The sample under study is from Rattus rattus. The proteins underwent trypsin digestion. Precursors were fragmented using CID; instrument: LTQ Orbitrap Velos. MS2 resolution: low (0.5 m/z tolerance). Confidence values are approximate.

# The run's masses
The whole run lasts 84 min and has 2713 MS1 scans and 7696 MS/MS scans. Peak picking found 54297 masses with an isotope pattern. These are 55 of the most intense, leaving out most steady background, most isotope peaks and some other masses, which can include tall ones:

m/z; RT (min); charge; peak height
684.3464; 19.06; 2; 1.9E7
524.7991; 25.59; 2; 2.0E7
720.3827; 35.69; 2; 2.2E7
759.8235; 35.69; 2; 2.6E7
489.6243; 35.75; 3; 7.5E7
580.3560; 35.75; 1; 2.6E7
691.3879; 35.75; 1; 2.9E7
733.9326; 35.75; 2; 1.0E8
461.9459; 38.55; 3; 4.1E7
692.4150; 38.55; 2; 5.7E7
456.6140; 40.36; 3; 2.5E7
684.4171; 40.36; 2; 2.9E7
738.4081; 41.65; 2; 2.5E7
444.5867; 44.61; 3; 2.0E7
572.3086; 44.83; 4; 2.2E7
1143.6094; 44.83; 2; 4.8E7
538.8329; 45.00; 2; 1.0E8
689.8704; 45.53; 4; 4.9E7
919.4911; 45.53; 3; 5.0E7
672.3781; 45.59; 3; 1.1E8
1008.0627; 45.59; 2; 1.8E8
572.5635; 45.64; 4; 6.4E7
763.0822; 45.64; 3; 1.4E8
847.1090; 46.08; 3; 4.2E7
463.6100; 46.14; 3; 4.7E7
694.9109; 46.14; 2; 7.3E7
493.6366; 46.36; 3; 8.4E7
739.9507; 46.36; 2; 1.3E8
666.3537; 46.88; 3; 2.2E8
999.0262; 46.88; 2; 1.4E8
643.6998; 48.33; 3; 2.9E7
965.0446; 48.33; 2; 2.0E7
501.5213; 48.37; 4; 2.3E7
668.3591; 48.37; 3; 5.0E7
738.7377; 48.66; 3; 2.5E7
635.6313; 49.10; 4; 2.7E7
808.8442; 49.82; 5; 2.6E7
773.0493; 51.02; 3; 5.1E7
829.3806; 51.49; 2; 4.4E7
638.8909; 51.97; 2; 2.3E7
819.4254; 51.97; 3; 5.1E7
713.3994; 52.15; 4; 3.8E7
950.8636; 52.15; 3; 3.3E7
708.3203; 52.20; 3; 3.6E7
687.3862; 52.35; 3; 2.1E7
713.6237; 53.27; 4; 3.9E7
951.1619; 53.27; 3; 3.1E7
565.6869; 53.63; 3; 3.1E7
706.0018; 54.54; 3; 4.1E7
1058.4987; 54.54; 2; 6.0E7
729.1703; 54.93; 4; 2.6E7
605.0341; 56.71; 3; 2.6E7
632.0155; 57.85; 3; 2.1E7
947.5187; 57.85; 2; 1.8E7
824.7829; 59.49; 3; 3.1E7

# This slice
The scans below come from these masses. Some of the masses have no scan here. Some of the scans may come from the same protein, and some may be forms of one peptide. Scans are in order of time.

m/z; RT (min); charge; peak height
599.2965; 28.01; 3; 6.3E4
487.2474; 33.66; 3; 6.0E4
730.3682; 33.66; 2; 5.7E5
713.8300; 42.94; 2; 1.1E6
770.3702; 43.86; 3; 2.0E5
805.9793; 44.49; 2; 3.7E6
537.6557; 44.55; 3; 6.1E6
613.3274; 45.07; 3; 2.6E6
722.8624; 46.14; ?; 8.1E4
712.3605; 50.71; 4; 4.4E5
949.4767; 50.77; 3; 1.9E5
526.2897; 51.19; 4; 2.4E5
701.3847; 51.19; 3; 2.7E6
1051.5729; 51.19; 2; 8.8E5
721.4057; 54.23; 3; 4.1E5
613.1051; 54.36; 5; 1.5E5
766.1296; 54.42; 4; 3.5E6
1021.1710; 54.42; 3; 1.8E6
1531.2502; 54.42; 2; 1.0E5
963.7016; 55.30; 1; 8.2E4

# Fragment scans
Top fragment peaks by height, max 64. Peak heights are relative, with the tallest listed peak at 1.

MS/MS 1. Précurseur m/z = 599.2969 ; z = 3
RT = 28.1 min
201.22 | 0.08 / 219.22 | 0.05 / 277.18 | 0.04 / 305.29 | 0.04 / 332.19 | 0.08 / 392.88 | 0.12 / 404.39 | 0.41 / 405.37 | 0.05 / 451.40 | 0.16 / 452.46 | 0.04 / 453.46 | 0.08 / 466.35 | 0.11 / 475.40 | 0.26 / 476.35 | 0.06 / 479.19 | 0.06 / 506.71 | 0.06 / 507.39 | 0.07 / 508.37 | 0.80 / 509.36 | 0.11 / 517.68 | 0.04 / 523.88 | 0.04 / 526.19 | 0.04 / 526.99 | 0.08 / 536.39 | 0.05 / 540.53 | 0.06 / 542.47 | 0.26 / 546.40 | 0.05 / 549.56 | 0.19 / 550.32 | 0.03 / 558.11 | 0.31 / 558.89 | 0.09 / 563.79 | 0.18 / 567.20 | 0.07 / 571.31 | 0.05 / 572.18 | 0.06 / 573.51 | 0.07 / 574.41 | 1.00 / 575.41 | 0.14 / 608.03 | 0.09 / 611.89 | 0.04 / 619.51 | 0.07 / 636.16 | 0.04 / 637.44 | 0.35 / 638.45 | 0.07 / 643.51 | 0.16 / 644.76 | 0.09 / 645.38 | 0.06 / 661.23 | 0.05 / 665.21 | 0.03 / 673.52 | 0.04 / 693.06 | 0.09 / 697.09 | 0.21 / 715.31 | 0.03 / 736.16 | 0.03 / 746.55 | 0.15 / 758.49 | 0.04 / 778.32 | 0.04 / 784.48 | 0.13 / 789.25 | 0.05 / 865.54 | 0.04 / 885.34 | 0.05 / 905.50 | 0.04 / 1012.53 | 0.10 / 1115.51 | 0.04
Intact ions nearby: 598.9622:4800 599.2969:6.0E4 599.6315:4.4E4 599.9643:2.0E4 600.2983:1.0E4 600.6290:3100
Top candidate: (itraq8)-VAVC(cam)DM(diox)M(ox)EGK(itraq8)
Certainty: good
Source protein: Ubiquitin-conjugating enzyme E2 Z (Ube2z, Q3B7D1, Rattus norvegicus)
Marked peaks:
201.22 | 0.08 <n/a> / 219.22 | 0.05 <n/a> / 277.18 | 0.04 <n/a> / 305.29 | 0.04 <n/a> / 332.19 | 0.08 <n/a> / 392.88 | 0.12 <y4^2> / 404.39 | 0.41 <b1> / 405.37 | 0.05 <b1 isotope> / 451.40 | 0.16 <y1> / 452.46 | 0.04 <y1 isotope> / 453.46 | 0.08 <n/a> / 466.35 | 0.11 <n/a> / 475.40 | 0.26 <b2> / 476.35 | 0.06 <b2 isotope> / 479.19 | 0.06 <n/a> / 506.71 | 0.06 <n/a> / 507.39 | 0.07 <n/a> / 508.37 | 0.80 <y2> / 509.36 | 0.11 <y2 isotope> / 517.68 | 0.04 <n/a> / 523.88 | 0.04 <n/a> / 526.19 | 0.04 <n/a> / 526.99 | 0.08 <n/a> / 536.39 | 0.05 <n/a> / 540.53 | 0.06 <n/a> / 542.47 | 0.26 <n/a> / 546.40 | 0.05 <a3> / 549.56 | 0.19 <n/a> / 550.32 | 0.03 <n/a> / 558.11 | 0.31 <n/a> / 558.89 | 0.09 <n/a> / 563.79 | 0.18 <n/a> / 567.20 | 0.07 <n/a> / 571.31 | 0.05 <b7-H2O^2> / 572.18 | 0.06 <n/a> / 573.51 | 0.07 <n/a> / 574.41 | 1.00 <b3> / 575.41 | 0.14 <b3 isotope> / 608.03 | 0.09 <n/a> / 611.89 | 0.04 <y7^2> / 619.51 | 0.07 <y3-H2O> / 636.16 | 0.04 <n/a> / 637.44 | 0.35 <y3> / 638.45 | 0.07 <y3 isotope> / 643.51 | 0.16 <n/a> / 644.76 | 0.09 <n/a> / 645.38 | 0.06 <n/a> / 661.23 | 0.05 <n/a> / 665.21 | 0.03 <n/a> / 673.52 | 0.04 <b9^2> / 693.06 | 0.09 <n/a> / 697.09 | 0.21 <y9^2> / 715.31 | 0.03 <n/a> / 736.16 | 0.03 <n/a> / 746.55 | 0.15 <n/a> / 758.49 | 0.04 <n/a> / 778.32 | 0.04 <n/a> / 784.48 | 0.13 <y4> / 789.25 | 0.05 <n/a> / 865.54 | 0.04 <n/a> / 885.34 | 0.05 <n/a> / 905.50 | 0.04 <n/a> / 1012.53 | 0.10 <b6> / 1115.51 | 0.04 <n/a>

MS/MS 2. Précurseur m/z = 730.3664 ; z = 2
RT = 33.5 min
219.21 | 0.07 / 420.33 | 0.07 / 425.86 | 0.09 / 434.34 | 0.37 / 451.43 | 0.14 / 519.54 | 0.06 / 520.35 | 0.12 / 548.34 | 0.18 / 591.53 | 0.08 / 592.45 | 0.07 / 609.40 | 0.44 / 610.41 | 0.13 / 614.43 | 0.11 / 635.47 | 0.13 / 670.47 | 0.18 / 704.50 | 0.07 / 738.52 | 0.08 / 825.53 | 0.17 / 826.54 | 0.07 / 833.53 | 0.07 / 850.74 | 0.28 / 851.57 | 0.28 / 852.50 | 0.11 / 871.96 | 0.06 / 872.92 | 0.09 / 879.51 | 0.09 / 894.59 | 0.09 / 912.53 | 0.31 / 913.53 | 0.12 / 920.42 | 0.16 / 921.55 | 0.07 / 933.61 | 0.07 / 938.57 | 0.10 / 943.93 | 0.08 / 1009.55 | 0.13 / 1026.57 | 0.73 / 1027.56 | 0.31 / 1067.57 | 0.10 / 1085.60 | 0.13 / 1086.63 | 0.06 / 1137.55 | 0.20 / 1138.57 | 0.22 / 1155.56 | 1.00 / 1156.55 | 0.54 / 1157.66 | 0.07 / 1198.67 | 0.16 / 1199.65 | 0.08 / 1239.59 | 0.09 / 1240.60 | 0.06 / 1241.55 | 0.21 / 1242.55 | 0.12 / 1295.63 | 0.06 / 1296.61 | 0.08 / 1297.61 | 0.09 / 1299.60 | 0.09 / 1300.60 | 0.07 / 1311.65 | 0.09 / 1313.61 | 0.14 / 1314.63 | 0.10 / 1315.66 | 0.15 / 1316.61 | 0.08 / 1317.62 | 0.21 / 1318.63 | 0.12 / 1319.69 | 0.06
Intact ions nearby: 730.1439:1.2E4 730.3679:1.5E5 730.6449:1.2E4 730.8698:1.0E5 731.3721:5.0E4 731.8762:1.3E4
Top candidate: (itraq8)-ENSSESFISR
Certainty: firm
Source protein: Ankyrin repeat and FYVE domain containing 1 (Ankfy1, A0A8I5Y6Q8, Rattus norvegicus)
Marked peaks:
219.21 | 0.07 <n/a> / 420.33 | 0.07 <n/a> / 425.86 | 0.09 <n/a> / 434.34 | 0.37 <b1> / 451.43 | 0.14 <n/a> / 519.54 | 0.06 <n/a> / 520.35 | 0.12 <a2> / 548.34 | 0.18 <b2> / 591.53 | 0.08 <y5-H2O> / 592.45 | 0.07 <n/a> / 609.40 | 0.44 <y5> / 610.41 | 0.13 <y5 isotope> / 614.43 | 0.11 <n/a> / 635.47 | 0.13 <b3> / 670.47 | 0.18 <n/a> / 704.50 | 0.07 <b4-H2O> / 738.52 | 0.08 <y6> / 825.53 | 0.17 <y7> / 826.54 | 0.07 <y7 isotope> / 833.53 | 0.07 <b5-H2O> / 850.74 | 0.28 <n/a> / 851.57 | 0.28 <b5> / 852.50 | 0.11 <b5 isotope> / 871.96 | 0.06 <n/a> / 872.92 | 0.09 <n/a> / 879.51 | 0.09 <n/a> / 894.59 | 0.09 <y8-H2O> / 912.53 | 0.31 <y8> / 913.53 | 0.12 <y8 isotope> / 920.42 | 0.16 <b6-H2O> / 921.55 | 0.07 <n/a> / 933.61 | 0.07 <n/a> / 938.57 | 0.10 <b6> / 943.93 | 0.08 <n/a> / 1009.55 | 0.13 <y9-NH3> / 1026.57 | 0.73 <y9> / 1027.56 | 0.31 <y9 isotope> / 1067.57 | 0.10 <b7-H2O> / 1085.60 | 0.13 <b7> / 1086.63 | 0.06 <b7 isotope> / 1137.55 | 0.20 <n/a> / 1138.57 | 0.22 <n/a> / 1155.56 | 1.00 <n/a> / 1156.55 | 0.54 <n/a> / 1157.66 | 0.07 <n/a> / 1198.67 | 0.16 <b8> / 1199.65 | 0.08 <b8 isotope> / 1239.59 | 0.09 <n/a> / 1240.60 | 0.06 <n/a> / 1241.55 | 0.21 <n/a> / 1242.55 | 0.12 <n/a> / 1295.63 | 0.06 <n/a> / 1296.61 | 0.08 <n/a> / 1297.61 | 0.09 <n/a> / 1299.60 | 0.09 <n/a> / 1300.60 | 0.07 <n/a> / 1311.65 | 0.09 <n/a> / 1313.61 | 0.14 <n/a> / 1314.63 | 0.10 <n/a> / 1315.66 | 0.15 <n/a> / 1316.61 | 0.08 <n/a> / 1317.62 | 0.21 <n/a> / 1318.63 | 0.12 <n/a> / 1319.69 | 0.06 <n/a>

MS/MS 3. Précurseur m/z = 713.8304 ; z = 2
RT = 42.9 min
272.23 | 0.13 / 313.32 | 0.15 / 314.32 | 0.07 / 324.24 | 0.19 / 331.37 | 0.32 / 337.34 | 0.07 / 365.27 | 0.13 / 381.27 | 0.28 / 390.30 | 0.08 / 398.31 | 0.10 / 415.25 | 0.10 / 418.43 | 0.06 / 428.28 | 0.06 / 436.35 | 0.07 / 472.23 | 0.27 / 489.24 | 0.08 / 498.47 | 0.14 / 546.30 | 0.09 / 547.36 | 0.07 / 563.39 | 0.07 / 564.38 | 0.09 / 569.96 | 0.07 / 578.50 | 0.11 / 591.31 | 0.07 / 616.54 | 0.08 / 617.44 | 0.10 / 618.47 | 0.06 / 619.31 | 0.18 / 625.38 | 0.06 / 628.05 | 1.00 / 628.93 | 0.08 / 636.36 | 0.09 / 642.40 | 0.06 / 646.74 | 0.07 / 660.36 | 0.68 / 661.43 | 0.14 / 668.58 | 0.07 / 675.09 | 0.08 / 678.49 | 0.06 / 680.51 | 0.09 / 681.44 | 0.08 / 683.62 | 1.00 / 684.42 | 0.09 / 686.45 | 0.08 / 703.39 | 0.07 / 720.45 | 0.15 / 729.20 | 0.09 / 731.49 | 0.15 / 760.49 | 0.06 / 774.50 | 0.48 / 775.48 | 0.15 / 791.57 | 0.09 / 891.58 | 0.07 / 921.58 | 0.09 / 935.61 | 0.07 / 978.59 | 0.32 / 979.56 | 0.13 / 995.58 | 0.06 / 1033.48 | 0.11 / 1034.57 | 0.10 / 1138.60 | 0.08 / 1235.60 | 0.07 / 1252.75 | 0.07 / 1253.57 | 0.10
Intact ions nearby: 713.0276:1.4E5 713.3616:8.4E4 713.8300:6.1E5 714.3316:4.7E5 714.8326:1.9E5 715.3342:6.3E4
Top candidate: no confident match

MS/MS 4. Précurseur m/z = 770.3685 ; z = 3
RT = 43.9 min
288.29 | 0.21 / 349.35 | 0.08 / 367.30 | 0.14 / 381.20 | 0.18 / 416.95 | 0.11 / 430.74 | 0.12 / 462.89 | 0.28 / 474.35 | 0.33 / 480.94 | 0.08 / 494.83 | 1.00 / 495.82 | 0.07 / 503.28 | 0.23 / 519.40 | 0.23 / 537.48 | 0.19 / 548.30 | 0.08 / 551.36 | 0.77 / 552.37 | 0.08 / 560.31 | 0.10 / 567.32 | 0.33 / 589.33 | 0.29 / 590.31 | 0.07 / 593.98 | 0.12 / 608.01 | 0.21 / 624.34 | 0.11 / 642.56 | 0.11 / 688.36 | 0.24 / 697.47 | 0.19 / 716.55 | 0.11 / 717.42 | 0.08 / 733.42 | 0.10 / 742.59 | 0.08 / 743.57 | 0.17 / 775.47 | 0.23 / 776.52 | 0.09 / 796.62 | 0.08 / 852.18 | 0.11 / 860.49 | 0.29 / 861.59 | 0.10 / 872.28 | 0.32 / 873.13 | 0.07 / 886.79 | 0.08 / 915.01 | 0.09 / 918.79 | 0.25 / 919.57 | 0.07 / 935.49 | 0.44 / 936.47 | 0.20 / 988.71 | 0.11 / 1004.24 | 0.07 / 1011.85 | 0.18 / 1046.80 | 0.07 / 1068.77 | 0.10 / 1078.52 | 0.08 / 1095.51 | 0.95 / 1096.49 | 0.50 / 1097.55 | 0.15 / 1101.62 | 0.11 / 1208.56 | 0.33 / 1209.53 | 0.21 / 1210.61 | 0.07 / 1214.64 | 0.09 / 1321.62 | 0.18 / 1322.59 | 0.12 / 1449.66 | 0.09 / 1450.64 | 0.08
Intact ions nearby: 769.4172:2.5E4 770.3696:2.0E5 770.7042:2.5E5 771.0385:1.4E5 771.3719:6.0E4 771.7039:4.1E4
Top candidate: (itraq8)-M(ox)DGHVQLIC(cam)C(cam)SVDGEIR
Certainty: firm
Source protein: BBSome complex member BBS2 (Bbs2, Q99MH9, Rattus norvegicus)
Marked peaks:
288.29 | 0.21 <y2> / 349.35 | 0.08 <n/a> / 367.30 | 0.14 <n/a> / 381.20 | 0.18 <b4^2> / 416.95 | 0.11 <n/a> / 430.74 | 0.12 <b5^2> / 462.89 | 0.28 <n/a> / 474.35 | 0.33 <y4> / 480.94 | 0.08 <n/a> / 494.83 | 1.00 <b6^2> / 495.82 | 0.07 <n/a> / 503.28 | 0.23 <n/a> / 519.40 | 0.23 <n/a> / 537.48 | 0.19 <n/a> / 548.30 | 0.08 <y9^2> / 551.36 | 0.77 <b7^2> / 552.37 | 0.08 <n/a> / 560.31 | 0.10 <n/a> / 567.32 | 0.33 <b2> / 589.33 | 0.29 <y5> / 590.31 | 0.07 <y5 isotope> / 593.98 | 0.12 <n/a> / 608.01 | 0.21 <b8^2> / 624.34 | 0.11 <b3> / 642.56 | 0.11 <n/a> / 688.36 | 0.24 <n/a> / 697.47 | 0.19 <n/a> / 716.55 | 0.11 <y12-H2O^2> / 717.42 | 0.08 <n/a> / 733.42 | 0.10 <a4> / 742.59 | 0.08 <n/a> / 743.57 | 0.17 <n/a> / 775.47 | 0.23 <y7> / 776.52 | 0.09 <y7 isotope> / 796.62 | 0.08 <n/a> / 852.18 | 0.11 <b12-H2O^2> / 860.49 | 0.29 <b5> / 861.59 | 0.10 <b5 isotope> / 872.28 | 0.32 <y15^2> / 873.13 | 0.07 <n/a> / 886.79 | 0.08 <n/a> / 915.01 | 0.09 <n/a> / 918.79 | 0.25 <b13^2> / 919.57 | 0.07 <n/a> / 935.49 | 0.44 <y8> / 936.47 | 0.20 <y8 isotope> / 988.71 | 0.11 <n/a> / 1004.24 | 0.07 <n/a> / 1011.85 | 0.18 <b15^2> / 1046.80 | 0.07 <n/a> / 1068.77 | 0.10 <n/a> / 1078.52 | 0.08 <y9-NH3> / 1095.51 | 0.95 <y9> / 1096.49 | 0.50 <y9 isotope> / 1097.55 | 0.15 <n/a> / 1101.62 | 0.11 <b7> / 1208.56 | 0.33 <y10> / 1209.53 | 0.21 <y10 isotope> / 1210.61 | 0.07 <n/a> / 1214.64 | 0.09 <b8> / 1321.62 | 0.18 <y11> / 1322.59 | 0.12 <y11 isotope> / 1449.66 | 0.09 <y12> / 1450.64 | 0.08 <y12 isotope>

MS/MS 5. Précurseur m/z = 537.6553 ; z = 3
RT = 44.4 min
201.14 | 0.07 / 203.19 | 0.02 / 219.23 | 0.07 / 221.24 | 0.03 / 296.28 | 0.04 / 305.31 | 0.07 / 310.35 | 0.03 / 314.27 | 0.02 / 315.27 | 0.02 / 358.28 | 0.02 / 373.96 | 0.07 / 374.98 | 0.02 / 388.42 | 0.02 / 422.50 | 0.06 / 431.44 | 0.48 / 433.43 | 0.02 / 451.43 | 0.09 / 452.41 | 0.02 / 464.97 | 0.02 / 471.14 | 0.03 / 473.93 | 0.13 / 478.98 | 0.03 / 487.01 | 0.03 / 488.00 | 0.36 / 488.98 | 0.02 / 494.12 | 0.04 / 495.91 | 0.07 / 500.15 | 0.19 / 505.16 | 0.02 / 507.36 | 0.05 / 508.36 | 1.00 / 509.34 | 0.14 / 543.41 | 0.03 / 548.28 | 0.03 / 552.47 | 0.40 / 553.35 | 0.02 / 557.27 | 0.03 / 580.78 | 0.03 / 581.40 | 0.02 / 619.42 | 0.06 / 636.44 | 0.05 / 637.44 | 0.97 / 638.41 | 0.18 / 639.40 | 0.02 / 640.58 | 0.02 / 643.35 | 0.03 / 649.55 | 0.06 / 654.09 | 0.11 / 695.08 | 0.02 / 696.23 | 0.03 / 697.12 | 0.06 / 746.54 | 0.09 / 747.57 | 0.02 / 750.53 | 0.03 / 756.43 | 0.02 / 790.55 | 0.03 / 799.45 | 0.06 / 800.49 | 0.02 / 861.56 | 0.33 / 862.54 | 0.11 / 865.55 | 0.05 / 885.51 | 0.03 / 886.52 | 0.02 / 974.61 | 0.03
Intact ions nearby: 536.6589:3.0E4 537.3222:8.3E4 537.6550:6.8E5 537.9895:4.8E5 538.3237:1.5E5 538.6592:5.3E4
Top candidate: (ac)-ASLK(itraq8)DLEGK(itraq8)
Certainty: firm
Source protein: Fatty acid-binding protein 5 (Fabp5, P55053, Rattus norvegicus)
Marked peaks:
201.14 | 0.07 <b2> / 203.19 | 0.02 <n/a> / 219.23 | 0.07 <n/a> / 221.24 | 0.03 <n/a> / 296.28 | 0.04 <b3-H2O> / 305.31 | 0.07 <n/a> / 310.35 | 0.03 <n/a> / 314.27 | 0.02 <b3> / 315.27 | 0.02 <n/a> / 358.28 | 0.02 <n/a> / 373.96 | 0.07 <b4^2> / 374.98 | 0.02 <n/a> / 388.42 | 0.02 <n/a> / 422.50 | 0.06 <n/a> / 431.44 | 0.48 <b5^2> / 433.43 | 0.02 <n/a> / 451.43 | 0.09 <y1> / 452.41 | 0.02 <y1 isotope> / 464.97 | 0.02 <n/a> / 471.14 | 0.03 <n/a> / 473.93 | 0.13 <n/a> / 478.98 | 0.03 <n/a> / 487.01 | 0.03 <n/a> / 488.00 | 0.36 <b6^2> / 488.98 | 0.02 <n/a> / 494.12 | 0.04 <n/a> / 495.91 | 0.07 <n/a> / 500.15 | 0.19 <y8^3> / 505.16 | 0.02 <n/a> / 507.36 | 0.05 <n/a> / 508.36 | 1.00 <y2> / 509.34 | 0.14 <y2 isotope> / 543.41 | 0.03 <n/a> / 548.28 | 0.03 <n/a> / 552.47 | 0.40 <b7^2> / 553.35 | 0.02 <n/a> / 557.27 | 0.03 <n/a> / 580.78 | 0.03 <n/a> / 581.40 | 0.02 <n/a> / 619.42 | 0.06 <y3-H2O> / 636.44 | 0.05 <n/a> / 637.44 | 0.97 <y3> / 638.41 | 0.18 <y3 isotope> / 639.40 | 0.02 <n/a> / 640.58 | 0.02 <n/a> / 643.35 | 0.03 <n/a> / 649.55 | 0.06 <y6^2> / 654.09 | 0.11 <n/a> / 695.08 | 0.02 <n/a> / 696.23 | 0.03 <n/a> / 697.12 | 0.06 <n/a> / 746.54 | 0.09 <b4> / 747.57 | 0.02 <b4 isotope> / 750.53 | 0.03 <y4> / 756.43 | 0.02 <n/a> / 790.55 | 0.03 <n/a> / 799.45 | 0.06 <n/a> / 800.49 | 0.02 <n/a> / 861.56 | 0.33 <b5> / 862.54 | 0.11 <b5 isotope> / 865.55 | 0.05 <y5> / 885.51 | 0.03 <n/a> / 886.52 | 0.02 <n/a> / 974.61 | 0.03 <b6>

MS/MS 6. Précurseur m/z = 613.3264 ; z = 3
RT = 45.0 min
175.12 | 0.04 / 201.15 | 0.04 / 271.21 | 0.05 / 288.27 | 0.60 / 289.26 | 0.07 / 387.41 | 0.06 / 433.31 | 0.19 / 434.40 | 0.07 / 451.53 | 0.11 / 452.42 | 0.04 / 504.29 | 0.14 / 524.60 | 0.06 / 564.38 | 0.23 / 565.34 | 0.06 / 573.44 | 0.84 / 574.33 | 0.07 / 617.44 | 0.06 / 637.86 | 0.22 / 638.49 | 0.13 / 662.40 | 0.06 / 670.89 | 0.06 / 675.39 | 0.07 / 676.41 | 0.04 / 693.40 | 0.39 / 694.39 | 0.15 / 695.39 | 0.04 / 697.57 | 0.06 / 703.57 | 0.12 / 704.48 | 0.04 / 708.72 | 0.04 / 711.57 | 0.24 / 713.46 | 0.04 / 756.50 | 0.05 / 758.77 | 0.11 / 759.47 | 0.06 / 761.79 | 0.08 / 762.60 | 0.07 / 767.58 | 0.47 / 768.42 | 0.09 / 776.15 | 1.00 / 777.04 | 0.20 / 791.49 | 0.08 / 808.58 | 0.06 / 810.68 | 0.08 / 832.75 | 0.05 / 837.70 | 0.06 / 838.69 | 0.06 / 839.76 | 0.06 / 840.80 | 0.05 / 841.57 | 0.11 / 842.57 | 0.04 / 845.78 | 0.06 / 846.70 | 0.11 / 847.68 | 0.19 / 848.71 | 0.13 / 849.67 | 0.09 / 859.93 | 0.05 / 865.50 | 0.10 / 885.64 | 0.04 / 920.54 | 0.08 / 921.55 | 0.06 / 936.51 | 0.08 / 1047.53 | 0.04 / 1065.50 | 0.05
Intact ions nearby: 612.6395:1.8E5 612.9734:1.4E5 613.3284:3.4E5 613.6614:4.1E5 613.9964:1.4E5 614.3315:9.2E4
Top candidate: (itraq8)-QALREAGDEFELR
Certainty: firm
Source protein: Bcl-2-like protein 1 (Bcl2l1, P53563, Rattus norvegicus)
Marked peaks:
175.12 | 0.04 <y1> / 201.15 | 0.04 <n/a> / 271.21 | 0.05 <y2-NH3> / 288.27 | 0.60 <y2> / 289.26 | 0.07 <n/a> / 387.41 | 0.06 <b4^2> / 433.31 | 0.19 <b1 or y7^2> / 434.40 | 0.07 <n/a> / 451.53 | 0.11 <n/a> / 452.42 | 0.04 <n/a> / 504.29 | 0.14 <b2> / 524.60 | 0.06 <n/a> / 564.38 | 0.23 <y4> / 565.34 | 0.06 <y4 isotope> / 573.44 | 0.84 <b8^2> / 574.33 | 0.07 <n/a> / 617.44 | 0.06 <b3> / 637.86 | 0.22 <b9^2> / 638.49 | 0.13 <n/a> / 662.40 | 0.06 <n/a> / 670.89 | 0.06 <n/a> / 675.39 | 0.07 <y5-H2O> / 676.41 | 0.04 <n/a> / 693.40 | 0.39 <y5> / 694.39 | 0.15 <y5 isotope> / 695.39 | 0.04 <n/a> / 697.57 | 0.06 <n/a> / 703.57 | 0.12 <y12^2> / 704.48 | 0.04 <n/a> / 708.72 | 0.04 <n/a> / 711.57 | 0.24 <b10^2> / 713.46 | 0.04 <n/a> / 756.50 | 0.05 <b4-NH3> / 758.77 | 0.11 <n/a> / 759.47 | 0.06 <n/a> / 761.79 | 0.08 <n/a> / 762.60 | 0.07 <n/a> / 767.58 | 0.47 <n/a> / 768.42 | 0.09 <n/a> / 776.15 | 1.00 <b11^2> / 777.04 | 0.20 <n/a> / 791.49 | 0.08 <n/a> / 808.58 | 0.06 <n/a> / 810.68 | 0.08 <n/a> / 832.75 | 0.05 <n/a> / 837.70 | 0.06 <n/a> / 838.69 | 0.06 <n/a> / 839.76 | 0.06 <n/a> / 840.80 | 0.05 <n/a> / 841.57 | 0.11 <n/a> / 842.57 | 0.04 <n/a> / 845.78 | 0.06 <n/a> / 846.70 | 0.11 <n/a> / 847.68 | 0.19 <n/a> / 848.71 | 0.13 <n/a> / 849.67 | 0.09 <n/a> / 859.93 | 0.05 <n/a> / 865.50 | 0.10 <y7> / 885.64 | 0.04 <b5-NH3> / 920.54 | 0.08 <n/a> / 921.55 | 0.06 <n/a> / 936.51 | 0.08 <y8> / 1047.53 | 0.04 <y9-H2O> / 1065.50 | 0.05 <y9>

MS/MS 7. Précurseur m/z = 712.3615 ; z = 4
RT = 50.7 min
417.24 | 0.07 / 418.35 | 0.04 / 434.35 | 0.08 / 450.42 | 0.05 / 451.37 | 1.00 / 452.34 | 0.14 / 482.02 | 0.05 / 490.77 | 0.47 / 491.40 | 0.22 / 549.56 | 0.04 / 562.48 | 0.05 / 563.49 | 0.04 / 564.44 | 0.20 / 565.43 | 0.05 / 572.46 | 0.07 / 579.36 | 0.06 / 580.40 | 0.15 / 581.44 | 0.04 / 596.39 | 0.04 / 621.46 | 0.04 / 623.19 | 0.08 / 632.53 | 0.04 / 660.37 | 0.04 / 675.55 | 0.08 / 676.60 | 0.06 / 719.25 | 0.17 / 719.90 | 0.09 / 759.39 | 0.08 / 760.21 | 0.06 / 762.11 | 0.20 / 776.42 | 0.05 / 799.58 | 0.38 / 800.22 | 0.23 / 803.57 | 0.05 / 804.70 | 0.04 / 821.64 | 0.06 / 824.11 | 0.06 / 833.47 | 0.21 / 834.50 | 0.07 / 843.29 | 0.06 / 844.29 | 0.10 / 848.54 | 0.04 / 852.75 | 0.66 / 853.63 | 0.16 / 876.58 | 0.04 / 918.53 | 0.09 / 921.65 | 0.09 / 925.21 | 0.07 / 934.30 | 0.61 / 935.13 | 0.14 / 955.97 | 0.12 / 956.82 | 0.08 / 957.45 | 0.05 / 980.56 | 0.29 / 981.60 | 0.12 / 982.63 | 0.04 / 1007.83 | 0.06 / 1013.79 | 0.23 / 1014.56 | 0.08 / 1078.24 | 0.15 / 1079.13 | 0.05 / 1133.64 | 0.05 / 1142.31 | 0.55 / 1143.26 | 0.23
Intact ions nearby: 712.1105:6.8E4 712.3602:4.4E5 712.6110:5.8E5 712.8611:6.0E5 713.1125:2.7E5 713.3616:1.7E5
Top candidate: (itraq8)-EGGGNNFYGEEM(ox)VHALEQLK(itraq8)
Certainty: firm
Source protein: Glutathione synthetase (Gss, P46413, Rattus norvegicus)
Marked peaks:
417.24 | 0.07 <n/a> / 418.35 | 0.04 <n/a> / 434.35 | 0.08 <b1 or y1-NH3> / 450.42 | 0.05 <n/a> / 451.37 | 1.00 <y1> / 452.34 | 0.14 <y1 isotope> / 482.02 | 0.05 <n/a> / 490.77 | 0.47 <b7^2> / 491.40 | 0.22 <b2> / 549.56 | 0.04 <n/a> / 562.48 | 0.05 <n/a> / 563.49 | 0.04 <n/a> / 564.44 | 0.20 <y2> / 565.43 | 0.05 <y2 isotope> / 572.46 | 0.07 <n/a> / 579.36 | 0.06 <n/a> / 580.40 | 0.15 <n/a> / 581.44 | 0.04 <n/a> / 596.39 | 0.04 <n/a> / 621.46 | 0.04 <n/a> / 623.19 | 0.08 <n/a> / 632.53 | 0.04 <n/a> / 660.37 | 0.04 <n/a> / 675.55 | 0.08 <n/a> / 676.60 | 0.06 <n/a> / 719.25 | 0.17 <b5> / 719.90 | 0.09 <n/a> / 759.39 | 0.08 <y10^2> / 760.21 | 0.06 <n/a> / 762.11 | 0.20 <n/a> / 776.42 | 0.05 <n/a> / 799.58 | 0.38 <n/a> / 800.22 | 0.23 <n/a> / 803.57 | 0.05 <n/a> / 804.70 | 0.04 <n/a> / 821.64 | 0.06 <y4> / 824.11 | 0.06 <y11^2> / 833.47 | 0.21 <b6> / 834.50 | 0.07 <b6 isotope> / 843.29 | 0.06 <n/a> / 844.29 | 0.10 <n/a> / 848.54 | 0.04 <n/a> / 852.75 | 0.66 <y12^2> / 853.63 | 0.16 <n/a> / 876.58 | 0.04 <n/a> / 918.53 | 0.09 <n/a> / 921.65 | 0.09 <b14^2> / 925.21 | 0.07 <n/a> / 934.30 | 0.61 <y13^2> / 935.13 | 0.14 <n/a> / 955.97 | 0.12 <n/a> / 956.82 | 0.08 <n/a> / 957.45 | 0.05 <n/a> / 980.56 | 0.29 <b7> / 981.60 | 0.12 <b7 isotope> / 982.63 | 0.04 <n/a> / 1007.83 | 0.06 <y14^2> / 1013.79 | 0.23 <b16^2> / 1014.56 | 0.08 <n/a> / 1078.24 | 0.15 <b17^2> / 1079.13 | 0.05 <n/a> / 1133.64 | 0.05 <n/a> / 1142.31 | 0.55 <b18^2> / 1143.26 | 0.23 <n/a>

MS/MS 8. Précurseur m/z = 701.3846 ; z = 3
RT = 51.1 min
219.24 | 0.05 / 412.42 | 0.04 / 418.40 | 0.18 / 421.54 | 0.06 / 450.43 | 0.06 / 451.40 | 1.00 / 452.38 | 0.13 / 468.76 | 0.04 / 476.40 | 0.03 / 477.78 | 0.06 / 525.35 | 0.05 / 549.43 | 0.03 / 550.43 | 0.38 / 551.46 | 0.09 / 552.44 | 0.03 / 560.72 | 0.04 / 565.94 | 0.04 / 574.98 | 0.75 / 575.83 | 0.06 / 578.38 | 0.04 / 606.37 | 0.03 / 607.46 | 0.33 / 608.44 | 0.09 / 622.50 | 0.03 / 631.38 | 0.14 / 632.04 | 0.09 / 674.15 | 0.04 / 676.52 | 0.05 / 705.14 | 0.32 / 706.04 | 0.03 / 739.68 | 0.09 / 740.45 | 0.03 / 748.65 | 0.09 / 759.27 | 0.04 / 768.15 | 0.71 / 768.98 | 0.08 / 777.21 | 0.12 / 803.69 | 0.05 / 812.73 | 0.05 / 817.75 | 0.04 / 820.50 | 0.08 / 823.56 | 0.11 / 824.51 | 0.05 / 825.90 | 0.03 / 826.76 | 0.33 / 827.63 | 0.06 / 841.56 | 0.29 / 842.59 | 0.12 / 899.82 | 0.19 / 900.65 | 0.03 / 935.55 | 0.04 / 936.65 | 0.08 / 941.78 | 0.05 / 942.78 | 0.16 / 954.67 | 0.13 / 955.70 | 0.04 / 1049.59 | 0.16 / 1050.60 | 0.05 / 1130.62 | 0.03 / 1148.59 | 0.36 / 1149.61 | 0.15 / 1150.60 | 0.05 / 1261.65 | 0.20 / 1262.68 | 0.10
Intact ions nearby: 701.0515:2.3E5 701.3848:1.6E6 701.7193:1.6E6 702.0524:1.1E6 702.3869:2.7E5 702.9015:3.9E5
Top candidate: (itraq8)-IC(cam)LEDNVLM(ox)SGVK(itraq8)
Certainty: firm
Source protein: Protein FAM3C (Fam3c, Q810F4, Rattus norvegicus)
Marked peaks:
219.24 | 0.05 <n/a> / 412.42 | 0.04 <n/a> / 418.40 | 0.18 <b1> / 421.54 | 0.06 <n/a> / 450.43 | 0.06 <n/a> / 451.40 | 1.00 <y1> / 452.38 | 0.13 <y1 isotope> / 468.76 | 0.04 <n/a> / 476.40 | 0.03 <n/a> / 477.78 | 0.06 <y6^2> / 525.35 | 0.05 <b6^2> / 549.43 | 0.03 <n/a> / 550.43 | 0.38 <y2> / 551.46 | 0.09 <y2 isotope> / 552.44 | 0.03 <n/a> / 560.72 | 0.04 <n/a> / 565.94 | 0.04 <b7-H2O^2> / 574.98 | 0.75 <b7^2> / 575.83 | 0.06 <n/a> / 578.38 | 0.04 <b2> / 606.37 | 0.03 <n/a> / 607.46 | 0.33 <y3> / 608.44 | 0.09 <y3 isotope> / 622.50 | 0.03 <b8-H2O^2> / 631.38 | 0.14 <b8^2> / 632.04 | 0.09 <n/a> / 674.15 | 0.04 <n/a> / 676.52 | 0.05 <y4-H2O> / 705.14 | 0.32 <b9^2> / 706.04 | 0.03 <n/a> / 739.68 | 0.09 <b10-H2O^2> / 740.45 | 0.03 <n/a> / 748.65 | 0.09 <b10^2> / 759.27 | 0.04 <n/a> / 768.15 | 0.71 <b11-H2O^2> / 768.98 | 0.08 <n/a> / 777.21 | 0.12 <b11^2> / 803.69 | 0.05 <n/a> / 812.73 | 0.05 <n/a> / 817.75 | 0.04 <n/a> / 820.50 | 0.08 <b4> / 823.56 | 0.11 <y5-H2O> / 824.51 | 0.05 <n/a> / 825.90 | 0.03 <n/a> / 826.76 | 0.33 <b12^2> / 827.63 | 0.06 <n/a> / 841.56 | 0.29 <y5> / 842.59 | 0.12 <y5 isotope> / 899.82 | 0.19 <n/a> / 900.65 | 0.03 <n/a> / 935.55 | 0.04 <b5> / 936.65 | 0.08 <y6-H2O> / 941.78 | 0.05 <n/a> / 942.78 | 0.16 <n/a> / 954.67 | 0.13 <y6> / 955.70 | 0.04 <y6 isotope> / 1049.59 | 0.16 <b6> / 1050.60 | 0.05 <b6 isotope> / 1130.62 | 0.03 <b7-H2O> / 1148.59 | 0.36 <b7> / 1149.61 | 0.15 <b7 isotope> / 1150.60 | 0.05 <n/a> / 1261.65 | 0.20 <b8> / 1262.68 | 0.10 <b8 isotope>

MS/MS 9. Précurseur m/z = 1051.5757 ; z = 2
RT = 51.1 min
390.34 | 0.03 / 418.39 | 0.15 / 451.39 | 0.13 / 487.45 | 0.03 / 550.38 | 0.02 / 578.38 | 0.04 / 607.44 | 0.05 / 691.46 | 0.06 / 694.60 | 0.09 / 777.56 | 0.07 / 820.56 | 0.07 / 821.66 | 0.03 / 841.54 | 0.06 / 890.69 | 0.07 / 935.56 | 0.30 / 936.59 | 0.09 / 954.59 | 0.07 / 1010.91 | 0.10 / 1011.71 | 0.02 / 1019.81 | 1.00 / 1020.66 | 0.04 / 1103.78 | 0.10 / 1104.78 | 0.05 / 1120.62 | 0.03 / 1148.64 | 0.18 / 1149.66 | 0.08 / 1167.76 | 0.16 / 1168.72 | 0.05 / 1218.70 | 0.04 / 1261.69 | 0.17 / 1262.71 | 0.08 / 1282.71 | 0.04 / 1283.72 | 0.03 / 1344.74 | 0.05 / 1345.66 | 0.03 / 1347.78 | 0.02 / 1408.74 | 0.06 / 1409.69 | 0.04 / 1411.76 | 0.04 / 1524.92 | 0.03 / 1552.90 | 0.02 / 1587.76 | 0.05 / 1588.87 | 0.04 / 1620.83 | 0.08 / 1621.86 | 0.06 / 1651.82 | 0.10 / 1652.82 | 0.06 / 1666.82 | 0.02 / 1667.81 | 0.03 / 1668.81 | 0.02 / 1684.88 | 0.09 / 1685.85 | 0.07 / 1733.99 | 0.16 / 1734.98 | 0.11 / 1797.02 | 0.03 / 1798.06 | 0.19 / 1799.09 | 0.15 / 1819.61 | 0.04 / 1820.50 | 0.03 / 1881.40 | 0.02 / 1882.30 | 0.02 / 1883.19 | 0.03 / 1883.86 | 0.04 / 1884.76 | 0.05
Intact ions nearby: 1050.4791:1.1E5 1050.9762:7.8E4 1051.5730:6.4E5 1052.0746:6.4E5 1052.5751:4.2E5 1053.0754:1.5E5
The same neutral mass as scan 8, in a different charge state and at about the same time. Recurring here: that scan's b4, b5, b7, b8, y1, y3, y5 and y6.
Top candidate: (itraq8)-IC(cam)LEDNVLM(ox)SGVK(itraq8)
Certainty: firm
Source protein: Protein FAM3C (Fam3c, Q810F4, Rattus norvegicus)
Marked peaks:
390.34 | 0.03 <a1> / 418.39 | 0.15 <b1> / 451.39 | 0.13 <y1> / 487.45 | 0.03 <n/a> / 550.38 | 0.02 <n/a> / 578.38 | 0.04 <b2> / 607.44 | 0.05 <y3> / 691.46 | 0.06 <b3> / 694.60 | 0.09 <y4> / 777.56 | 0.07 <n/a> / 820.56 | 0.07 <b4> / 821.66 | 0.03 <b4 isotope> / 841.54 | 0.06 <y5> / 890.69 | 0.07 <n/a> / 935.56 | 0.30 <b5> / 936.59 | 0.09 <n/a> / 954.59 | 0.07 <y6> / 1010.91 | 0.10 <n/a> / 1011.71 | 0.02 <n/a> / 1019.81 | 1.00 <n/a> / 1020.66 | 0.04 <n/a> / 1103.78 | 0.10 <n/a> / 1104.78 | 0.05 <n/a> / 1120.62 | 0.03 <a7> / 1148.64 | 0.18 <b7> / 1149.66 | 0.08 <n/a> / 1167.76 | 0.16 <y8> / 1168.72 | 0.05 <y8 isotope> / 1218.70 | 0.04 <n/a> / 1261.69 | 0.17 <b8> / 1262.71 | 0.08 <b8 isotope> / 1282.71 | 0.04 <y9> / 1283.72 | 0.03 <y9 isotope> / 1344.74 | 0.05 <n/a> / 1345.66 | 0.03 <n/a> / 1347.78 | 0.02 <n/a> / 1408.74 | 0.06 <b9> / 1409.69 | 0.04 <b9 isotope> / 1411.76 | 0.04 <y10> / 1524.92 | 0.03 <y11> / 1552.90 | 0.02 <b11> / 1587.76 | 0.05 <n/a> / 1588.87 | 0.04 <n/a> / 1620.83 | 0.08 <n/a> / 1621.86 | 0.06 <n/a> / 1651.82 | 0.10 <b12> / 1652.82 | 0.06 <b12 isotope> / 1666.82 | 0.02 <y12-H2O> / 1667.81 | 0.03 <y12-NH3> / 1668.81 | 0.02 <y12-NH3 isotope> / 1684.88 | 0.09 <y12> / 1685.85 | 0.07 <y12 isotope> / 1733.99 | 0.16 <n/a> / 1734.98 | 0.11 <n/a> / 1797.02 | 0.03 <n/a> / 1798.06 | 0.19 <n/a> / 1799.09 | 0.15 <n/a> / 1819.61 | 0.04 <n/a> / 1820.50 | 0.03 <n/a> / 1881.40 | 0.02 <n/a> / 1882.30 | 0.02 <n/a> / 1883.19 | 0.03 <n/a> / 1883.86 | 0.04 <n/a> / 1884.76 | 0.05 <n/a>

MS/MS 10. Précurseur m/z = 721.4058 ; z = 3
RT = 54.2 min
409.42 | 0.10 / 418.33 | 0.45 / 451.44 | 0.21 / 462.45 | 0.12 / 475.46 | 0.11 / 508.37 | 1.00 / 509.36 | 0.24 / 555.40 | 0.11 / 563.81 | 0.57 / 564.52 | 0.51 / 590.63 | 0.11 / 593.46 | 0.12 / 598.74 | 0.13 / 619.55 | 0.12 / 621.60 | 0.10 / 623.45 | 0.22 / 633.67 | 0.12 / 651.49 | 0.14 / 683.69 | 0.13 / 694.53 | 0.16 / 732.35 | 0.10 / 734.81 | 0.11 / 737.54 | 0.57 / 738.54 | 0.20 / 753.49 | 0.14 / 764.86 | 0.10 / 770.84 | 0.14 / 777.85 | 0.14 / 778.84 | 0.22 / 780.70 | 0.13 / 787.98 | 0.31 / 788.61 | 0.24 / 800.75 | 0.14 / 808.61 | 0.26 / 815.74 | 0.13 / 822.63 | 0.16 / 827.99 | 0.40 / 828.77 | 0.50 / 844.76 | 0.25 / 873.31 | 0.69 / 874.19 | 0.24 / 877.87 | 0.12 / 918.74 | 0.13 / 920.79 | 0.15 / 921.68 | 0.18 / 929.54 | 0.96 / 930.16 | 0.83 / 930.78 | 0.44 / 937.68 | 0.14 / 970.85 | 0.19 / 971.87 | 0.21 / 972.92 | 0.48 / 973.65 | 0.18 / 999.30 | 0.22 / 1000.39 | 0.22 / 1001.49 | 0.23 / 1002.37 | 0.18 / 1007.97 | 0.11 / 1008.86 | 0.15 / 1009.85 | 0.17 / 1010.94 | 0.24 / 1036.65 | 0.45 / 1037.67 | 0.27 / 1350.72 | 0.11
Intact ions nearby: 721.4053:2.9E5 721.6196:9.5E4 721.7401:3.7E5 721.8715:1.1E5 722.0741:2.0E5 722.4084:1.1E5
Top candidate: (itraq8)-LGFDAIDK(itraq8)ADVFSR
Certainty: firm
Source protein: Splicing factor, arginine/serine-rich 14 (Predicted) (Sugp2, A6KA71, Rattus norvegicus)
Marked peaks:
409.42 | 0.10 <y3> / 418.33 | 0.45 <b1> / 451.44 | 0.21 <n/a> / 462.45 | 0.12 <n/a> / 475.46 | 0.11 <b2> / 508.37 | 1.00 <y4> / 509.36 | 0.24 <y4 isotope> / 555.40 | 0.11 <n/a> / 563.81 | 0.57 <y7^2> / 564.52 | 0.51 <n/a> / 590.63 | 0.11 <n/a> / 593.46 | 0.12 <n/a> / 598.74 | 0.13 <n/a> / 619.55 | 0.12 <n/a> / 621.60 | 0.10 <y8^2> / 623.45 | 0.22 <y5> / 633.67 | 0.12 <n/a> / 651.49 | 0.14 <n/a> / 683.69 | 0.13 <n/a> / 694.53 | 0.16 <y6> / 732.35 | 0.10 <n/a> / 734.81 | 0.11 <n/a> / 737.54 | 0.57 <b4> / 738.54 | 0.20 <b4 isotope> / 753.49 | 0.14 <n/a> / 764.86 | 0.10 <n/a> / 770.84 | 0.14 <b9^2 or y11^2> / 777.85 | 0.14 <n/a> / 778.84 | 0.22 <n/a> / 780.70 | 0.13 <n/a> / 787.98 | 0.31 <n/a> / 788.61 | 0.24 <n/a> / 800.75 | 0.14 <n/a> / 808.61 | 0.26 <b5> / 815.74 | 0.13 <n/a> / 822.63 | 0.16 <n/a> / 827.99 | 0.40 <b10^2> / 828.77 | 0.50 <n/a> / 844.76 | 0.25 <y12^2> / 873.31 | 0.69 <y13^2> / 874.19 | 0.24 <n/a> / 877.87 | 0.12 <b11^2> / 918.74 | 0.13 <n/a> / 920.79 | 0.15 <n/a> / 921.68 | 0.18 <b6> / 929.54 | 0.96 <n/a> / 930.16 | 0.83 <n/a> / 930.78 | 0.44 <n/a> / 937.68 | 0.14 <n/a> / 970.85 | 0.19 <n/a> / 971.87 | 0.21 <n/a> / 972.92 | 0.48 <n/a> / 973.65 | 0.18 <n/a> / 999.30 | 0.22 <n/a> / 1000.39 | 0.22 <n/a> / 1001.49 | 0.23 <n/a> / 1002.37 | 0.18 <n/a> / 1007.97 | 0.11 <n/a> / 1008.86 | 0.15 <n/a> / 1009.85 | 0.17 <n/a> / 1010.94 | 0.24 <n/a> / 1036.65 | 0.45 <b7> / 1037.67 | 0.27 <b7 isotope> / 1350.72 | 0.11 <n/a>

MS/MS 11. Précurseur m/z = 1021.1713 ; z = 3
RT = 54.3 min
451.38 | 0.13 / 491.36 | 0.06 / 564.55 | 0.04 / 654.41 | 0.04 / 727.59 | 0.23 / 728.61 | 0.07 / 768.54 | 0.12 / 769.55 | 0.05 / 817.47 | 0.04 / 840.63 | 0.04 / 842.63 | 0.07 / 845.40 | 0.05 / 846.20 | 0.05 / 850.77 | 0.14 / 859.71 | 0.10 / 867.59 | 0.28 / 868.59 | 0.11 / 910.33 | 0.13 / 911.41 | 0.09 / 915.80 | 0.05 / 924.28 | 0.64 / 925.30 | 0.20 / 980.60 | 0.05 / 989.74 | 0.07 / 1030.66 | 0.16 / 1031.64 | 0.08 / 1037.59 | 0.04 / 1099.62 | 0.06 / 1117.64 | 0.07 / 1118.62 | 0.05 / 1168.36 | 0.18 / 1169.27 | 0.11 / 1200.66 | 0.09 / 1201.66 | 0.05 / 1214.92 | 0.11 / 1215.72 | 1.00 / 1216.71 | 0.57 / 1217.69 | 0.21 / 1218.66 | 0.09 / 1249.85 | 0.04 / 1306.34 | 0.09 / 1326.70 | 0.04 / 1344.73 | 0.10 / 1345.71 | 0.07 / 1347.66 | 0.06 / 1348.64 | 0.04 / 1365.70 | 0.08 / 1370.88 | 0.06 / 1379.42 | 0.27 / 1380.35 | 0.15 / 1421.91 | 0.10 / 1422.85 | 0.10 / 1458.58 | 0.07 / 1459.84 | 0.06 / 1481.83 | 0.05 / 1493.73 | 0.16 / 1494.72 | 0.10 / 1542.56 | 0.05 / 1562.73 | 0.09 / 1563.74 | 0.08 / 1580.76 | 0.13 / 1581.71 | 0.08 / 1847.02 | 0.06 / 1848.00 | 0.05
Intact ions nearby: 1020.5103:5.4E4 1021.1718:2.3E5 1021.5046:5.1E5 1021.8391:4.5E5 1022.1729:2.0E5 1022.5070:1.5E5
Top candidate: (itraq8)-GEYNVYSTFQSHEPEFDYLK(itraq8)
Certainty: firm
Source protein: Serine/threonine-protein phosphatase 2A 55 kDa regulatory subunit B alpha isoform (Ppp2r2a, P36876, Rattus norvegicus) (or a close relative)
Marked peaks:
451.38 | 0.13 <y1> / 491.36 | 0.06 <b2> / 564.55 | 0.04 <y2> / 654.41 | 0.04 <b3> / 727.59 | 0.23 <y3> / 728.61 | 0.07 <y3 isotope> / 768.54 | 0.12 <b4> / 769.55 | 0.05 <b4 isotope> / 817.47 | 0.04 <n/a> / 840.63 | 0.04 <n/a> / 842.63 | 0.07 <y4> / 845.40 | 0.05 <n/a> / 846.20 | 0.05 <n/a> / 850.77 | 0.14 <n/a> / 859.71 | 0.10 <b12^2> / 867.59 | 0.28 <b5> / 868.59 | 0.11 <b5 isotope> / 910.33 | 0.13 <n/a> / 911.41 | 0.09 <n/a> / 915.80 | 0.05 <n/a> / 924.28 | 0.64 <b13^2> / 925.30 | 0.20 <n/a> / 980.60 | 0.05 <n/a> / 989.74 | 0.07 <y5> / 1030.66 | 0.16 <b6> / 1031.64 | 0.08 <b6 isotope> / 1037.59 | 0.04 <n/a> / 1099.62 | 0.06 <b7-H2O> / 1117.64 | 0.07 <b7> / 1118.62 | 0.05 <n/a> / 1168.36 | 0.18 <b17^2> / 1169.27 | 0.11 <n/a> / 1200.66 | 0.09 <b8-H2O> / 1201.66 | 0.05 <n/a> / 1214.92 | 0.11 <n/a> / 1215.72 | 1.00 <y7> / 1216.71 | 0.57 <y7 isotope> / 1217.69 | 0.21 <n/a> / 1218.66 | 0.09 <n/a> / 1249.85 | 0.04 <b18^2> / 1306.34 | 0.09 <b19^2> / 1326.70 | 0.04 <y8-H2O> / 1344.73 | 0.10 <y8> / 1345.71 | 0.07 <y8 isotope> / 1347.66 | 0.06 <b9-H2O> / 1348.64 | 0.04 <n/a> / 1365.70 | 0.08 <b9> / 1370.88 | 0.06 <n/a> / 1379.42 | 0.27 <n/a> / 1380.35 | 0.15 <n/a> / 1421.91 | 0.10 <n/a> / 1422.85 | 0.10 <n/a> / 1458.58 | 0.07 <n/a> / 1459.84 | 0.06 <n/a> / 1481.83 | 0.05 <y9> / 1493.73 | 0.16 <b10> / 1494.72 | 0.10 <b10 isotope> / 1542.56 | 0.05 <n/a> / 1562.73 | 0.09 <b11-H2O> / 1563.74 | 0.08 <n/a> / 1580.76 | 0.13 <b11> / 1581.71 | 0.08 <b11 isotope> / 1847.02 | 0.06 <b13> / 1848.00 | 0.05 <b13 isotope>

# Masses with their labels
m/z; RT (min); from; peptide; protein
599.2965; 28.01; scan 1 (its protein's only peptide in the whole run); (itraq8)-VAVC(cam)DM(diox)M(ox)EGK(itraq8); Ube2z (rests on one peptide)
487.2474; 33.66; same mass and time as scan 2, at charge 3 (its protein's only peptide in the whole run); (itraq8)-ENSSESFISR; Ankfy1 (rests on one peptide)
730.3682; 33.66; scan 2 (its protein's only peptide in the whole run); (itraq8)-ENSSESFISR; Ankfy1 (rests on one peptide)
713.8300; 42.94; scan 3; unknown; -
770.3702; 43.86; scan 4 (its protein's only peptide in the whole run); (itraq8)-M(ox)DGHVQLIC(cam)C(cam)SVDGEIR; Bbs2 (rests on one peptide)
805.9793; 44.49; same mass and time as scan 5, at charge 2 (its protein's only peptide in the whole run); (ac)-ASLK(itraq8)DLEGK(itraq8); Fabp5 (rests on one peptide)
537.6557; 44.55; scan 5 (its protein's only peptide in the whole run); (ac)-ASLK(itraq8)DLEGK(itraq8); Fabp5 (rests on one peptide)
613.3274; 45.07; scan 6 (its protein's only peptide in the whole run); (itraq8)-QALREAGDEFELR; Bcl2l1 (rests on one peptide)
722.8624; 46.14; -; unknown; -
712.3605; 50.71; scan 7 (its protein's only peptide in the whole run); (itraq8)-EGGGNNFYGEEM(ox)VHALEQLK(itraq8); Gss (rests on one peptide)
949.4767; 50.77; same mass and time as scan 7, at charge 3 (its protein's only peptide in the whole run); (itraq8)-EGGGNNFYGEEM(ox)VHALEQLK(itraq8); Gss (rests on one peptide)
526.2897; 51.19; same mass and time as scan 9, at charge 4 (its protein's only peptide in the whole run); (itraq8)-IC(cam)LEDNVLM(ox)SGVK(itraq8); Fam3c (rests on one peptide)
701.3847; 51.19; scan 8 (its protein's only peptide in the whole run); (itraq8)-IC(cam)LEDNVLM(ox)SGVK(itraq8); Fam3c (rests on one peptide)
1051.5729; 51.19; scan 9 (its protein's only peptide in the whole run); (itraq8)-IC(cam)LEDNVLM(ox)SGVK(itraq8); Fam3c (rests on one peptide)
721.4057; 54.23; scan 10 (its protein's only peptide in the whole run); (itraq8)-LGFDAIDK(itraq8)ADVFSR; Sugp2 (rests on one peptide)
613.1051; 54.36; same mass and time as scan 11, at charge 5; (itraq8)-GEYNVYSTFQSHEPEFDYLK(itraq8); Ppp2r2a (or a close relative)
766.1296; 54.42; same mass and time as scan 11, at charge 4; (itraq8)-GEYNVYSTFQSHEPEFDYLK(itraq8); Ppp2r2a (or a close relative)
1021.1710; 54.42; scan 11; (itraq8)-GEYNVYSTFQSHEPEFDYLK(itraq8); Ppp2r2a (or a close relative)
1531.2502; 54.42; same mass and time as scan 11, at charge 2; (itraq8)-GEYNVYSTFQSHEPEFDYLK(itraq8); Ppp2r2a (or a close relative)
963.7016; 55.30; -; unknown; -